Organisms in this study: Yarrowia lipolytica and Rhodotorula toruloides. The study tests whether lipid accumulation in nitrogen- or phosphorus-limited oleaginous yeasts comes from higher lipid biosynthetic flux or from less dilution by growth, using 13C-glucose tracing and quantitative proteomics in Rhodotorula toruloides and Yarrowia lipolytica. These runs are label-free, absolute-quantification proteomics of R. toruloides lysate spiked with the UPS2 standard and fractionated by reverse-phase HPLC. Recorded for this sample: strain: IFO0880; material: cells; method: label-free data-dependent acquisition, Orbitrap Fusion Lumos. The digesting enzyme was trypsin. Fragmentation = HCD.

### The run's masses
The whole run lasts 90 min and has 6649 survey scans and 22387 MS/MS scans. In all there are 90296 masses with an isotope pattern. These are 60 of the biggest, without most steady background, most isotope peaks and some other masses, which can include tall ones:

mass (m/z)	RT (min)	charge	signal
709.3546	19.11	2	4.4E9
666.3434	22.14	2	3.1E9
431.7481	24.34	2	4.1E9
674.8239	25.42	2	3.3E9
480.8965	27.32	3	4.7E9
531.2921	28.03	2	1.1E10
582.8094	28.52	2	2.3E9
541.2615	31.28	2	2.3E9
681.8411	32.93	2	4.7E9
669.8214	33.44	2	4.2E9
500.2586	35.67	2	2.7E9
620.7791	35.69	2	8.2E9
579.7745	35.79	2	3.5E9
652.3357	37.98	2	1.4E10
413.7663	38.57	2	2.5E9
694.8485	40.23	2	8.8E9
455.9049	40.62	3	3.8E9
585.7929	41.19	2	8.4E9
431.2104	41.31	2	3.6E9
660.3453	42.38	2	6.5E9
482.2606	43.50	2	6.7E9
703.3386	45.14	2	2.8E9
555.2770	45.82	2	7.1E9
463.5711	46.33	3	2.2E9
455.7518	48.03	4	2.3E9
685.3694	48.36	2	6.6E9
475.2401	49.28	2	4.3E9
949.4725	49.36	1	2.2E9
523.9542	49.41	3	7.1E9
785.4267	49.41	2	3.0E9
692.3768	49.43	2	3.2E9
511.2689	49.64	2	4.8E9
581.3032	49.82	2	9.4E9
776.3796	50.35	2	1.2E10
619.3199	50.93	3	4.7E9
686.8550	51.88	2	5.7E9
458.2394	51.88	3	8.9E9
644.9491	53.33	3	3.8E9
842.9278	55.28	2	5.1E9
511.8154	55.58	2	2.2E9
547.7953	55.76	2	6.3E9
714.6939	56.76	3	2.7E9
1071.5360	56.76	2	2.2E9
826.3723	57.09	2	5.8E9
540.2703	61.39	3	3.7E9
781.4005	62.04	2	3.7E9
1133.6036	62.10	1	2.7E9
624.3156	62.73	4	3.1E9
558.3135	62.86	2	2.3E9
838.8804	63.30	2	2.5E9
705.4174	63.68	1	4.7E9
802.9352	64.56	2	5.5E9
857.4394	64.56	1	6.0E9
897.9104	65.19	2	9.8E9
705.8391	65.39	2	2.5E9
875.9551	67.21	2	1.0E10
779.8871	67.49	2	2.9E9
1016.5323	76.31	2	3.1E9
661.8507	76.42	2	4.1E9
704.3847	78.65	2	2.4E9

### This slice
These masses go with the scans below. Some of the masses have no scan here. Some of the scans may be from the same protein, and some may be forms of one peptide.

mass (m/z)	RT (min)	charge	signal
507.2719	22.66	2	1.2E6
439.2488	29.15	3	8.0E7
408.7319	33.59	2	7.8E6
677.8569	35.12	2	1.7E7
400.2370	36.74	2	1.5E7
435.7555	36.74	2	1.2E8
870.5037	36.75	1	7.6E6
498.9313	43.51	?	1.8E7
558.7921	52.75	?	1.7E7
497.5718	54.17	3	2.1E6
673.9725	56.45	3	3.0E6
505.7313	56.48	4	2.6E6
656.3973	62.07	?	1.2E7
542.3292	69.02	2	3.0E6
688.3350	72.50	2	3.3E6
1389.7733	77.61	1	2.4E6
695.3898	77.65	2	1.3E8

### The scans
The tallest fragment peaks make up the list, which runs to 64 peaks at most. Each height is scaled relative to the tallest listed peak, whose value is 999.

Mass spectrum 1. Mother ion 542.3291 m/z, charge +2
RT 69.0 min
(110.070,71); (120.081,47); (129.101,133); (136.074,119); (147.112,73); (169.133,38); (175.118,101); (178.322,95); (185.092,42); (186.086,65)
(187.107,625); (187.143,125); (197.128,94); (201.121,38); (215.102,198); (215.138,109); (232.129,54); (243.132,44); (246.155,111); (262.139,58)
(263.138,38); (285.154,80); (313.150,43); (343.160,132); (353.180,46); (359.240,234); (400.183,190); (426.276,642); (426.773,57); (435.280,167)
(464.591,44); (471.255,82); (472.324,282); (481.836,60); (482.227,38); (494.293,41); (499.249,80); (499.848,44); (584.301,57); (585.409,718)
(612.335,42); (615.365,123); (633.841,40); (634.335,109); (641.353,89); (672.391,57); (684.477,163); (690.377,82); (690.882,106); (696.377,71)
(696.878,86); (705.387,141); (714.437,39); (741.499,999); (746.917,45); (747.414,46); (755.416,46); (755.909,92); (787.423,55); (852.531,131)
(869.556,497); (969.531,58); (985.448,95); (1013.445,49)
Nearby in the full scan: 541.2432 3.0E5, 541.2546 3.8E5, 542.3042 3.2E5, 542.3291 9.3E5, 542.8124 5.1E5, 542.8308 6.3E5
Peaks accounted for:
| m/z | ion |
|---|---|
| 175.118 | y1 +R |
| 246.155 | y2 +A |
| 359.240 | y3 +L |
| 472.324 | y4 +I |
| 585.409 | y5 +L |
| 684.477 | y6 +V |
| 741.499 | y7 +G |
| 869.556 | y8 +Q |
| 435.280 | y8++ |
| 215.102 | b2 +DV |
| 343.160 | b3 +Q |
| 400.183 | b4 +G |
| 499.249 | b5 +V |
| 612.335 | b6 +L |
| 852.531 | y8-NH3 |
| 426.773 | y8-NH3++ |
| 482.227 | b5-NH3 |
| 187.107 | a2 |
| 471.255 | a5 |
| 186.086 | internal QG |
| 285.154 | internal VQG |
Rank 1: DVQGVLILAR
Estimated confidence: 99%
Source protein: Roadblock/LAMTOR2 domain-containing protein (FGENESH: predicted gene_6.497, A0A0K3CD98)

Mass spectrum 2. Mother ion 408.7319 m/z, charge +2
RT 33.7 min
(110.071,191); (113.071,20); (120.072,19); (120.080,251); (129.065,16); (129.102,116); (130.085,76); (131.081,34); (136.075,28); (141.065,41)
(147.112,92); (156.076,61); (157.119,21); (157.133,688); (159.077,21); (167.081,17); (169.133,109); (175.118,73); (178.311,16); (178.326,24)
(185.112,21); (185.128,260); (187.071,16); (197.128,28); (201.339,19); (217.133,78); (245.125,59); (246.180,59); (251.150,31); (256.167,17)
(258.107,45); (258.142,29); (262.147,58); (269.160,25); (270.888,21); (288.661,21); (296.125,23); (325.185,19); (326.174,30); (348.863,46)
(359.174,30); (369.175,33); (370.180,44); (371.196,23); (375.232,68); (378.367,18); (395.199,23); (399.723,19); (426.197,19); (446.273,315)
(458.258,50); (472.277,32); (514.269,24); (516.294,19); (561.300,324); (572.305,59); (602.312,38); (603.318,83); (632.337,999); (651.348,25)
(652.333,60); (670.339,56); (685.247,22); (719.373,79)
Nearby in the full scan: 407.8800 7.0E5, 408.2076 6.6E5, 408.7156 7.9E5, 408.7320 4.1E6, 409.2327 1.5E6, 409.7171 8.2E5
Peaks accounted for:
| m/z | ion |
|---|---|
| 175.118 | y1 +R |
| 262.147 | y2 +S |
| 375.232 | y3 +I |
| 446.273 | y4 +A |
| 561.300 | y5 +D |
| 632.337 | y6 +A |
| 185.128 | b2 +AL |
| 256.167 | b3 +A |
| 371.196 | b4 +D |
| 245.125 | y2-NH3 |
| 157.133 | a2 |
| 399.723 | parent-H2O++ |
| 159.077 | internal AD-CO |
| 187.071 | internal AD |
| 258.107 | internal ADA |
Rank 1: ALADAISR
Estimated confidence: 95%
Source protein: Alkaline phosphatase (RHTO0S_06e10066g, A0A061B392)

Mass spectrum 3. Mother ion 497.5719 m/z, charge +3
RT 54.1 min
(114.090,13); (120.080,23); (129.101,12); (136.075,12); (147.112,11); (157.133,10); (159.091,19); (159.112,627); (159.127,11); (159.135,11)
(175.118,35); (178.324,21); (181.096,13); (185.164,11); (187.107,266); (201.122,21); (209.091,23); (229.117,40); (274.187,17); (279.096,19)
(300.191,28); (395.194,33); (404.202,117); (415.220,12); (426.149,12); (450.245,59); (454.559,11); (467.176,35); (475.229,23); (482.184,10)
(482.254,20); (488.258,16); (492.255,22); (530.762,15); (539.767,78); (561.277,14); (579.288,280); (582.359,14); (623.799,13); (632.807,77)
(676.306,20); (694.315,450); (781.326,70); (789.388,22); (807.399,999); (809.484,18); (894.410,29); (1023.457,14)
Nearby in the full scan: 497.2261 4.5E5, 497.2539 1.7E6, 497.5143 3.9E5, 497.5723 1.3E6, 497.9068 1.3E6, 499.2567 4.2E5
Peaks accounted for:
| m/z | ion |
|---|---|
| 175.118 | y1 +R |
| 450.245 | y3 +FQ |
| 579.288 | y4 +E |
| 807.399 | y6 +DL |
| 404.202 | y6++ |
| 482.254 | y7++ +R |
| 539.767 | y8++ +D |
| 632.807 | y9++ +W |
| 454.559 | y10+++ +P |
| 561.277 | y4-H2O |
| 789.388 | y6-H2O |
| 395.194 | y6-H2O++ |
| 530.762 | y8-H2O++ |
| 623.799 | y9-H2O++ |
| 209.091 | b2-H2O |
| 781.326 | b6-H2O |
| 894.410 | b7-H2O |
| 1023.457 | b8-H2O |
| 201.122 | internal DL-CO |
| 229.117 | internal DL |
| 120.080 | immonium F |
| 159.091 | immonium W |
Rank 1: EPWDRDLEFQR
Estimated confidence: 65%
Alternatives: EPWDRDIEFQR (35%)
I/L variants: identical fragment masses.
Source protein: Protein SMG7 (AAT19DRAFT_10346, A0A2T0A0E0)

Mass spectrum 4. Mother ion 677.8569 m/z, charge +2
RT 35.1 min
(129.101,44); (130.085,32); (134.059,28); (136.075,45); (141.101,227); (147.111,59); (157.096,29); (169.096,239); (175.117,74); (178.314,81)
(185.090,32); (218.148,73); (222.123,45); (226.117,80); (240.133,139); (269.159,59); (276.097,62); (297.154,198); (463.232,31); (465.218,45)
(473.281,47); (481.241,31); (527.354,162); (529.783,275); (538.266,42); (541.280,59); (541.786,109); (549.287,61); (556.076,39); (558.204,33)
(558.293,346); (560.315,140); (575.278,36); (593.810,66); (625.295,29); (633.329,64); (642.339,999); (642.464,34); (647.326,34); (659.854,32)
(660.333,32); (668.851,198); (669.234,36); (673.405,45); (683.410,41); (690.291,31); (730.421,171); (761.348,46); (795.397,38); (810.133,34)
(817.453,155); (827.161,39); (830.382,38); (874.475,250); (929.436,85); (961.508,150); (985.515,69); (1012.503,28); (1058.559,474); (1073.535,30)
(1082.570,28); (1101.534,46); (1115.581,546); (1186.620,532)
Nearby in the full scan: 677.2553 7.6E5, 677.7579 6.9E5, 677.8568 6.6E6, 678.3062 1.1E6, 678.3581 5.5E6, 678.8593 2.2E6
Peaks accounted for:
| m/z | ion |
|---|---|
| 175.117 | y1 +R |
| 473.281 | y4 +GQI |
| 560.315 | y5 +S |
| 673.405 | y6 +L |
| 730.421 | y7 +G |
| 817.453 | y8 +S |
| 874.475 | y9 +G |
| 961.508 | y10 +S |
| 1058.559 | y11 +P |
| 529.783 | y11++ |
| 1115.581 | y12 +G |
| 558.293 | y12++ |
| 1186.620 | y13 +A |
| 593.810 | y13++ |
| 642.339 | y14++ +P |
| 169.096 | b2 +AP |
| 240.133 | b3 +A |
| 297.154 | b4 +G |
| 481.241 | b6 +PS |
| 538.266 | b7 +G |
| 625.295 | b8 +S |
| 795.397 | b10 +GL |
| 549.287 | y12-H2O++ |
| 633.329 | y14-H2O++ |
| 222.123 | b3-H2O |
| 463.232 | b6-H2O |
| 141.101 | a2 |
| 269.159 | a4 |
| 668.851 | parent-H2O++ |
| 226.117 | internal PAG |
Rank 1: APAGPSGSGLSGQIR
Estimated confidence: 99%
Source protein: Protein SMG7 (AAT19DRAFT_10346, A0A2T0A0E0)

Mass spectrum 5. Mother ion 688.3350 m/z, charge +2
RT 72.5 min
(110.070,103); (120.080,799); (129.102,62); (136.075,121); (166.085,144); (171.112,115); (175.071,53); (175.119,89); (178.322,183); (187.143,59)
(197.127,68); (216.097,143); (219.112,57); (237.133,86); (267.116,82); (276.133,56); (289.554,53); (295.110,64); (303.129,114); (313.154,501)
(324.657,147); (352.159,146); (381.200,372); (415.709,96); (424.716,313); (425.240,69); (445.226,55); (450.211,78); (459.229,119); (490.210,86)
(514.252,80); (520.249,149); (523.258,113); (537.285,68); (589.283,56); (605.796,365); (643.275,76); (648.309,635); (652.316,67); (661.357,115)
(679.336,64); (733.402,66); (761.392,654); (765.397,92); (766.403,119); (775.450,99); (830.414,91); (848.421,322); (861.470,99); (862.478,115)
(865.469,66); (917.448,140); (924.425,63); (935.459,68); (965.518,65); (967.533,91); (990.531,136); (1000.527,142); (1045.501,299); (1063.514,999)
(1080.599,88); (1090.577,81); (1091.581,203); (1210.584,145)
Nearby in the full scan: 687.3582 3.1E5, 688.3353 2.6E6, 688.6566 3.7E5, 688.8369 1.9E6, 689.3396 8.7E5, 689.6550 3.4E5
Peaks accounted for:
| m/z | ion |
|---|---|
| 166.085 | y1 +F |
| 313.154 | y2 +F |
| 237.133 | b2 +HV |
| 352.159 | b3 +D |
| 520.249 | b5 +PA |
| 648.309 | b6 +Q |
| 324.657 | b6++ |
| 761.392 | b7 +L |
| 381.200 | b7++ |
| 848.421 | b8 +S |
| 424.716 | b8++ |
| 935.459 | b9 +S |
| 1063.514 | b10 +Q |
| 1210.584 | b11 +F |
| 605.796 | b11++ |
| 830.414 | b8-H2O |
| 415.709 | b8-H2O++ |
| 917.448 | b9-H2O |
| 459.229 | b9-H2O++ |
| 1045.501 | b10-H2O |
| 523.258 | b10-H2O++ |
| 733.402 | a7 |
| 679.336 | parent-H2O++ |
| 175.071 | internal SS |
| 216.097 | internal SQ |
| 276.133 | internal QF |
| 303.129 | internal SSQ |
| 110.070 | immonium H |
| 120.080 | immonium F |
Rank 1: HVDPAQLSSQFF
Estimated confidence: 99%
Source protein: Roadblock/LAMTOR2 domain-containing protein (FGENESH: predicted gene_6.497, A0A0K3CD98)

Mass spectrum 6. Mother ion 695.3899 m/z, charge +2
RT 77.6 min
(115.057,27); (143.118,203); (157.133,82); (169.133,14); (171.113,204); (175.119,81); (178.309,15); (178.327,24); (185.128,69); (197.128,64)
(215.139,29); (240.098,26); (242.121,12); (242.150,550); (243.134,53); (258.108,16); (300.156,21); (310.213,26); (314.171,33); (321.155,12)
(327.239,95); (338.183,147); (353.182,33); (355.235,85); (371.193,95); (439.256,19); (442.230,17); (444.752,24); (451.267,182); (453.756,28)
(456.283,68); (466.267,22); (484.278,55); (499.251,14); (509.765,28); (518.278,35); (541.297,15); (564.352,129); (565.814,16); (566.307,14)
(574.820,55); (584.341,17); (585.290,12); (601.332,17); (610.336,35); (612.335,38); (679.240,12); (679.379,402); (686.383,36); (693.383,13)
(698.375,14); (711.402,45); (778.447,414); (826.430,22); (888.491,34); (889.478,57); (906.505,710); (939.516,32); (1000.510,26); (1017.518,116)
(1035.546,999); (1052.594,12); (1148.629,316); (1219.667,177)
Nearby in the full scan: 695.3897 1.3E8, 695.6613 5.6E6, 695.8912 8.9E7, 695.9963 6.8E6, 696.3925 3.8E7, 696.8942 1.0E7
Peaks accounted for:
| m/z | ion |
|---|---|
| 175.119 | y1 +R |
| 338.183 | y2 +Y |
| 451.267 | y3 +L |
| 564.352 | y4 +I |
| 679.379 | y5 +D |
| 778.447 | y6 +V |
| 906.505 | y7 +Q |
| 453.756 | y7++ |
| 1035.546 | y8 +E |
| 518.278 | y8++ |
| 1148.629 | y9 +L |
| 574.820 | y9++ |
| 1219.667 | y10 +A |
| 610.336 | y10++ |
| 171.113 | b2 +GL |
| 242.150 | b3 +A |
| 355.235 | b4 +L |
| 484.278 | b5 +E |
| 612.335 | b6 +Q |
| 711.402 | b7 +V |
| 826.430 | b8 +D |
| 939.516 | b9 +I |
| 1052.594 | b10 +L |
| 321.155 | y2-NH3 |
| 888.491 | y7-H2O |
| 889.478 | y7-NH3 |
| 444.752 | y7-H2O++ |
| 509.765 | y8-NH3++ |
| 565.814 | y9-H2O++ |
| 566.307 | y9-NH3++ |
| 601.332 | y10-H2O++ |
| 466.267 | b5-H2O |
| 143.118 | a2 |
| 327.239 | a4 |
| 456.283 | a5 |
| 584.341 | a6 |
| 686.383 | parent-H2O++ |
| 157.133 | internal LA-CO |
| 185.128 | internal LA |
| 215.139 | internal LE-CO |
| 240.098 | internal EQ-H2O |
| 243.134 | internal LE |
| 258.108 | internal EQ |
| 314.171 | internal ALE |
| 353.182 | internal LEQ-H2O |
| 371.193 | internal LEQ |
| 442.230 | internal ALEQ |
Rank 1: GLALEQVDILYR
Estimated confidence: 99%
Source protein: RHTO0S06e00452g1_1 (RHTO0S_06e00452g, A0A061B2Q7)

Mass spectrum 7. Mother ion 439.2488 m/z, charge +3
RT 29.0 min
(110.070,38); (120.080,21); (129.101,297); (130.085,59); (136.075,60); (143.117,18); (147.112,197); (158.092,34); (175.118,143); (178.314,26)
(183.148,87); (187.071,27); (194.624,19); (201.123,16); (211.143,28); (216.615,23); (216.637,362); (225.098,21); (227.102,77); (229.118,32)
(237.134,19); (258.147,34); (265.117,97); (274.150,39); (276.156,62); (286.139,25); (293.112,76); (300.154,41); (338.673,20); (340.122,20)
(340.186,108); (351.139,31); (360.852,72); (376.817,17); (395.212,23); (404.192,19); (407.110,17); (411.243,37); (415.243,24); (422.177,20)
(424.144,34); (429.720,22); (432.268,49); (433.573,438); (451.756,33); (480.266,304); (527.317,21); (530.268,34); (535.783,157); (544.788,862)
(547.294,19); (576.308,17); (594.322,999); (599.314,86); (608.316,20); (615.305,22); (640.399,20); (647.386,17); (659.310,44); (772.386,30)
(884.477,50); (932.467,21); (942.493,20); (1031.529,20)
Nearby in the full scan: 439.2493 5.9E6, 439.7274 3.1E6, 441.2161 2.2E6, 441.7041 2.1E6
Peaks accounted for:
| m/z | ion |
|---|---|
| 175.118 | y1 +R |
| 432.268 | y3 +TR |
| 216.637 | y3++ |
| 547.294 | y4 +D |
| 274.150 | y4++ |
| 338.673 | y5++ +E |
| 395.212 | y6++ +L |
| 451.756 | y7++ +L |
| 480.266 | y8++ +G |
| 544.788 | y9++ +E |
| 594.322 | y10++ +V |
| 527.317 | b5 |
| 640.399 | b6 +L |
| 884.477 | b8 +ED |
| 158.092 | y1-NH3 |
| 415.243 | y3-NH3 |
| 530.268 | y4-NH3 |
| 659.310 | y5-NH3 |
| 772.386 | y6-NH3 |
| 942.493 | y8-NH3 |
| 535.783 | y9-H2O++ |
| 211.143 | b2-NH3 |
| 340.186 | b3-NH3 |
| 433.573 | parent-NH3+++ |
| 187.071 | internal EG |
| 201.123 | internal VE-CO |
| 229.118 | internal VE |
| 286.139 | internal VEG |
| 300.154 | internal EGL |
Rank 1: KVEGLLEDTRR
Estimated confidence: 99%
Source protein: Putative Exopolyphosphatase (FGENESH: predicted gene_6.365, A0A0K3CG82)

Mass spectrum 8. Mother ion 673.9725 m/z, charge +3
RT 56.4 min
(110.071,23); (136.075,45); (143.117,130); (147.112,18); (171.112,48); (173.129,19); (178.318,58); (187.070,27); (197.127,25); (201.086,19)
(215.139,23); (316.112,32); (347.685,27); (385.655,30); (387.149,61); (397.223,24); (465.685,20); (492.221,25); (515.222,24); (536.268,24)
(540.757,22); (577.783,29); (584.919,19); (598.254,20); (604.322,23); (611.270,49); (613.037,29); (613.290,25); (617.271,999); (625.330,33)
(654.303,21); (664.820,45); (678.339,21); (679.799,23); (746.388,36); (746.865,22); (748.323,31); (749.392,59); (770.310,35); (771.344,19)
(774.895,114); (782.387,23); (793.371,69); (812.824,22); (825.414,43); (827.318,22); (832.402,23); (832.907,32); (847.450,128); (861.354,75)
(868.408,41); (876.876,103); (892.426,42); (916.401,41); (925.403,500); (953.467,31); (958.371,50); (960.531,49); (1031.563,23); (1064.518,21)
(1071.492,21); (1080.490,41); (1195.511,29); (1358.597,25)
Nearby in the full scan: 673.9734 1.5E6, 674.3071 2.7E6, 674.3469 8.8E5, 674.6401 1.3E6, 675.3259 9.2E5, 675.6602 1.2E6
Peaks accounted for:
| m/z | ion |
|---|---|
| 147.112 | y1 +K |
| 678.339 | y4 +C[Nethylmaleimide]FR |
| 793.371 | y5 +D |
| 892.426 | y6 +V |
| 1080.490 | y8 +GM |
| 540.757 | y8++ |
| 1195.511 | y9 +D |
| 598.254 | y9++ |
| 1358.597 | y10 +Y |
| 679.799 | y10++ |
| 748.323 | y11++ +H |
| 876.876 | y14++ +GAE |
| 584.919 | y14+++ |
| 925.403 | y15++ +P |
| 617.271 | y15+++ |
| 171.112 | b2 +AV |
| 916.401 | y15-H2O++ |
| 143.117 | a2 |
| 492.221 | internal PGAEH |
| 110.071 | immonium H |
| 136.075 | immonium Y |
Rank 1: AVPGAEHYDGMVDC[Nethylmaleimide]FRK
Estimated confidence: 99%
Source protein: Mitochondrial carrier (AAT19DRAFT_10635, A0A2S9ZZB0)
Likely co-fragmented peptide: DAEAITAAIGSAEK [z=2] - b2 187.070, b3 316.112, b4 387.149, y9 847.450, y10 960.531, y11 1031.563

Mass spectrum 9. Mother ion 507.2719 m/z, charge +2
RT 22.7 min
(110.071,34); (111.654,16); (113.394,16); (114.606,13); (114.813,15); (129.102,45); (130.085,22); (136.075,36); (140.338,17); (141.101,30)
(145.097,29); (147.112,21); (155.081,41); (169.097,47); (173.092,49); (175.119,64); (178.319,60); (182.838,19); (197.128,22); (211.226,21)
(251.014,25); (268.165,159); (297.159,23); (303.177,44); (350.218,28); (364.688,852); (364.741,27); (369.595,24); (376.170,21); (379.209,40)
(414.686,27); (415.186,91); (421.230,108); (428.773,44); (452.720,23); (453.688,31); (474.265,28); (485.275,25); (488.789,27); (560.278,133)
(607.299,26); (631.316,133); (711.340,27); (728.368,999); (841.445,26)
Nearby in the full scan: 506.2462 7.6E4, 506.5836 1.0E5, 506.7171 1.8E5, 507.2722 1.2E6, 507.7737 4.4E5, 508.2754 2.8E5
Peaks accounted for:
| m/z | ion |
|---|---|
| 175.119 | y1 +R |
| 303.177 | y2 +Q |
| 560.278 | y5 +GAE |
| 631.316 | y6 +A |
| 728.368 | y7 +P |
| 364.688 | y7++ |
| 841.445 | y8 +I |
| 421.230 | y8++ |
| 173.092 | b2 +AT |
| 711.340 | y7-NH3 |
| 155.081 | b2-H2O |
| 268.165 | b3-H2O |
| 145.097 | a2 |
| 141.101 | internal PA-CO |
| 169.097 | internal PA |
Rank 1: ATIPAGAEQR
Estimated confidence: 99%
Source protein: BY PROTMAP: gi|472581323|gb|EMS19067.1| Set and Cytidine deaminase-like domain containing protein [Rhodosporidium toruloides NP11] gi|647399877|emb|CDR44858.1| RHTO0S10e01926g1_1 [Rhodosporidium to... (FGENESH: predicted gene_6.320, A0A0K3CG34)

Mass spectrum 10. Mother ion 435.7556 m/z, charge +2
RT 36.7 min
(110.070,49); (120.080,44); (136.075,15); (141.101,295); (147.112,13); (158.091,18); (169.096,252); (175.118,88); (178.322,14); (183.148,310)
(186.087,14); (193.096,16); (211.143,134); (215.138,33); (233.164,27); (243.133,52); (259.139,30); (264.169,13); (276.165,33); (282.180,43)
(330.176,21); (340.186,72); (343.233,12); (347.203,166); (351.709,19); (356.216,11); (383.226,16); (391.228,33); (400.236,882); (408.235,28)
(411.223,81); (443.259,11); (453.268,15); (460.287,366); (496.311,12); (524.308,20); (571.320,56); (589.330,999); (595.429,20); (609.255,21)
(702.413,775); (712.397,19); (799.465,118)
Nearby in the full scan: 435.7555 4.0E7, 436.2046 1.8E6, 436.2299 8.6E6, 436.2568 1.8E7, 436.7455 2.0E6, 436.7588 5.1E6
Peaks accounted for:
| m/z | ion |
|---|---|
| 175.118 | y1 +R |
| 276.165 | y2 +T |
| 347.203 | y3 +A |
| 460.287 | y4 +I |
| 589.330 | y5 +E |
| 702.413 | y6 +I |
| 351.709 | y6++ |
| 799.465 | y7 +P |
| 400.236 | y7++ |
| 169.096 | b2 +AP |
| 282.180 | b3 +I |
| 411.223 | b4 +E |
| 524.308 | b5 +I |
| 158.091 | y1-NH3 |
| 259.139 | y2-NH3 |
| 330.176 | y3-NH3 |
| 443.259 | y4-NH3 |
| 571.320 | y5-H2O |
| 391.228 | y7-H2O++ |
| 264.169 | b3-H2O |
| 141.101 | a2 |
| 383.226 | a4 |
| 496.311 | a5 |
| 183.148 | internal PI-CO |
| 211.143 | internal PI |
| 215.138 | internal IE-CO |
| 243.133 | internal IE |
| 340.186 | internal PIE |
| 356.216 | internal IEI |
| 453.268 | internal PIEI |
Rank 1: APIEIATR
Estimated confidence: 99%
Source protein: BY PROTMAP: gi|472581323|gb|EMS19067.1| Set and Cytidine deaminase-like domain containing protein [Rhodosporidium toruloides NP11] gi|647399877|emb|CDR44858.1| RHTO0S10e01926g1_1 [Rhodosporidium to... (FGENESH: predicted gene_6.320, A0A0K3CG34)

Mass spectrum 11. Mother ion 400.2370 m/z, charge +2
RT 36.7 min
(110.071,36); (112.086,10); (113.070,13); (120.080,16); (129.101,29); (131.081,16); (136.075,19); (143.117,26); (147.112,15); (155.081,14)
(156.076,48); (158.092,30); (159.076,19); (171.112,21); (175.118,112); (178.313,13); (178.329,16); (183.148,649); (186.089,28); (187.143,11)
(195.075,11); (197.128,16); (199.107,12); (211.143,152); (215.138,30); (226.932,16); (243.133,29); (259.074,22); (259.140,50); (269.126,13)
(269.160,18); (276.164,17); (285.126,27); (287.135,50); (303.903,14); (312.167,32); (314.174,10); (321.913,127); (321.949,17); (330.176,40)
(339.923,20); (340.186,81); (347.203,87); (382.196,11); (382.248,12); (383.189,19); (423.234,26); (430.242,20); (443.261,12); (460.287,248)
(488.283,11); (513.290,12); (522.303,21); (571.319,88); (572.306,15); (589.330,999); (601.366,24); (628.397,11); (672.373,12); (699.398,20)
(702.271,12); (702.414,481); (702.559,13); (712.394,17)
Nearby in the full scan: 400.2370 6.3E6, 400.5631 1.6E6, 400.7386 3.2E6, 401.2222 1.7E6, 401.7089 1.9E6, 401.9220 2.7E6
Against scan 10, this peptide measures about 71.04 Da lighter. The two peak together, so the shorter may have broken off the longer in the ion source. Recurring here: scan 10's y1, y2, y3, y4, y5 and y6. Moved by the same mass: that scan's b3 to 211.143 (b2 here), b4 to 340.186 (b3 here).
Peaks accounted for:
| m/z | ion |
|---|---|
| 175.118 | y1 +R |
| 276.164 | y2 +T |
| 347.203 | y3 +A |
| 460.287 | y4 +I |
| 589.330 | y5 +E |
| 702.414 | y6 +I |
| 211.143 | b2 +PI |
| 340.186 | b3 +E |
| 158.092 | y1-NH3 |
| 259.140 | y2-NH3 |
| 330.176 | y3-NH3 |
| 443.261 | y4-NH3 |
| 571.319 | y5-H2O |
| 572.306 | y5-NH3 |
| 183.148 | a2 |
| 215.138 | internal IE-CO |
| 243.133 | internal IE |
| 112.086 | immonium R-NH3 |
Rank 1: PIEIATR
Estimated confidence: 99%
Source protein: BY PROTMAP: gi|472581323|gb|EMS19067.1| Set and Cytidine deaminase-like domain containing protein [Rhodosporidium toruloides NP11] gi|647399877|emb|CDR44858.1| RHTO0S10e01926g1_1 [Rhodosporidium to... (FGENESH: predicted gene_6.320, A0A0K3CG34)

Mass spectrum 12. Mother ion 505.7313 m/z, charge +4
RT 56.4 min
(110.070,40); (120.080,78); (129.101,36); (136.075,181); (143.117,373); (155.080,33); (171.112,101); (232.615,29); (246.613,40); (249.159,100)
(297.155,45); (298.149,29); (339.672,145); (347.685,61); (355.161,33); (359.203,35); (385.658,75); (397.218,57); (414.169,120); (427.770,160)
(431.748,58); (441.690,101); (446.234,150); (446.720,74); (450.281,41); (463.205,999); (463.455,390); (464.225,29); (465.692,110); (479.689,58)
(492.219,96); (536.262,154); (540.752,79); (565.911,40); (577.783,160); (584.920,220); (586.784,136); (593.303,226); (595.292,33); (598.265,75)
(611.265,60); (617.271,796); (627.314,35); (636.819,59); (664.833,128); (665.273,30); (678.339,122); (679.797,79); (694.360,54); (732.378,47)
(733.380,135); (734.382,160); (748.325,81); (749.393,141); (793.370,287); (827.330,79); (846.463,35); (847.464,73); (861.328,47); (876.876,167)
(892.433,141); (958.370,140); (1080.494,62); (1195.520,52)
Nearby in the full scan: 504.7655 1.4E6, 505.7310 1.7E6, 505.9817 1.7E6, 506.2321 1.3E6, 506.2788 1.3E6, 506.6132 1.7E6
Same neutral mass as scan 8, in a different charge state and at about the same time. Recurring here: that scan's y8++, y9, y9++, y10++, y11++, y14++, y14+++ and y15+++.
Peaks accounted for:
| m/z | ion |
|---|---|
| 450.281 | y3 +FRK |
| 678.339 | y4 +C[Nethylmaleimide] |
| 339.672 | y4++ |
| 793.370 | y5 +D |
| 892.433 | y6 +V |
| 446.720 | y6++ |
| 298.149 | y6+++ |
| 1080.494 | y8 +GM |
| 540.752 | y8++ |
| 1195.520 | y9 +D |
| 598.265 | y9++ |
| 679.797 | y10++ +Y |
| 748.325 | y11++ +H |
| 565.911 | y13+++ +AE |
| 876.876 | y14++ +G |
| 584.920 | y14+++ |
| 617.271 | y15+++ +P |
| 463.205 | y15++++ |
| 171.112 | b2 +AV |
| 129.101 | y1-H2O |
| 143.117 | a2 |
| 155.080 | internal PG |
| 355.161 | internal PGAE |
| 492.219 | internal PGAEH |
| 110.070 | immonium H |
| 120.080 | immonium F |
| 136.075 | immonium Y |
| 463.455 | y15++++ isotope |
Rank 1: AVPGAEHYDGMVDC[Nethylmaleimide]FRK
Estimated confidence: 99%
Source protein: Mitochondrial carrier (AAT19DRAFT_10635, A0A2S9ZZB0)

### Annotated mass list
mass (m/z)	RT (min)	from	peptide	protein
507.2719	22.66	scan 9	ATIPAGAEQR	BY PROTMAP: gi|472581323|gb|EMS19067.1| Set and Cytidine deaminase-like domain containing protein [Rhodosporidium toruloides NP11] gi|647399877|emb|CDR44858.1| RHTO0S10e01926g1_1 [Rhodosporidium to... (A0A0K3CG34)
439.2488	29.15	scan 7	KVEGLLEDTRR	Putative Exopolyphosphatase (A0A0K3CG82)
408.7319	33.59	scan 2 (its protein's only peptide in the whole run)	ALADAISR	Alkaline phosphatase (A0A061B392) (rests on one peptide)
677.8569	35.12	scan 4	APAGPSGSGLSGQIR	Protein SMG7 (A0A2T0A0E0)
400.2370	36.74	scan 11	PIEIATR	BY PROTMAP: gi|472581323|gb|EMS19067.1| Set and Cytidine deaminase-like domain containing protein [Rhodosporidium toruloides NP11] gi|647399877|emb|CDR44858.1| RHTO0S10e01926g1_1 [Rhodosporidium to... (A0A0K3CG34)
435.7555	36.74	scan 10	APIEIATR	BY PROTMAP: gi|472581323|gb|EMS19067.1| Set and Cytidine deaminase-like domain containing protein [Rhodosporidium toruloides NP11] gi|647399877|emb|CDR44858.1| RHTO0S10e01926g1_1 [Rhodosporidium to... (A0A0K3CG34)
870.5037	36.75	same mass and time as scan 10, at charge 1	APIEIATR	BY PROTMAP: gi|472581323|gb|EMS19067.1| Set and Cytidine deaminase-like domain containing protein [Rhodosporidium toruloides NP11] gi|647399877|emb|CDR44858.1| RHTO0S10e01926g1_1 [Rhodosporidium to... (A0A0K3CG34)
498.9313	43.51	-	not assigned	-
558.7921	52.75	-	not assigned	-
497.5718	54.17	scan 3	EPWDRDLEFQR (I or L uncertain)	Protein SMG7 (A0A2T0A0E0)
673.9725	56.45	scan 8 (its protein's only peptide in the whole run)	AVPGAEHYDGMVDC[Nethylmaleimide]FRK	Mitochondrial carrier (A0A2S9ZZB0) (rests on one peptide)
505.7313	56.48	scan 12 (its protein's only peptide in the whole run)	AVPGAEHYDGMVDC[Nethylmaleimide]FRK	Mitochondrial carrier (A0A2S9ZZB0) (rests on one peptide)
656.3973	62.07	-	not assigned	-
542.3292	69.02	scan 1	DVQGVLILAR	Roadblock/LAMTOR2 domain-containing protein (A0A0K3CD98)
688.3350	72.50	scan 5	HVDPAQLSSQFF	Roadblock/LAMTOR2 domain-containing protein (A0A0K3CD98)
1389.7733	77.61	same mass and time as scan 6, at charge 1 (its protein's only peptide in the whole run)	GLALEQVDILYR	RHTO0S06e00452g1_1 (A0A061B2Q7) (rests on one peptide)
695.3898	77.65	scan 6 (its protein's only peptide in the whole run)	GLALEQVDILYR	RHTO0S06e00452g1_1 (A0A061B2Q7) (rests on one peptide)

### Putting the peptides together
- Scans 1 and 5: 2 peptides of Roadblock/LAMTOR2 domain-containing protein (FGENESH: predicted gene_6.497, A0A0K3CD98). These scans cover residues 65-74 and 250-261 of its 550 residues.
- Scans 3 and 4: 2 peptides of Protein SMG7 (AAT19DRAFT_10346, A0A2T0A0E0). These scans cover residues 12-26 and 43-53 of its 1038 residues.
- Scans 9, 10 and 11: 3 peptides of BY PROTMAP: gi|472581323|gb|EMS19067.1| Set and Cytidine deaminase-like domain containing protein [Rhodosporidium toruloides NP11] gi|647399877|emb|CDR44858.1| RHTO0S10e01926g1_1 [Rhodosporidium to... (FGENESH: predicted gene_6.320, A0A0K3CG34). These scans cover residues 95-104 and 151-158 of its 712 residues.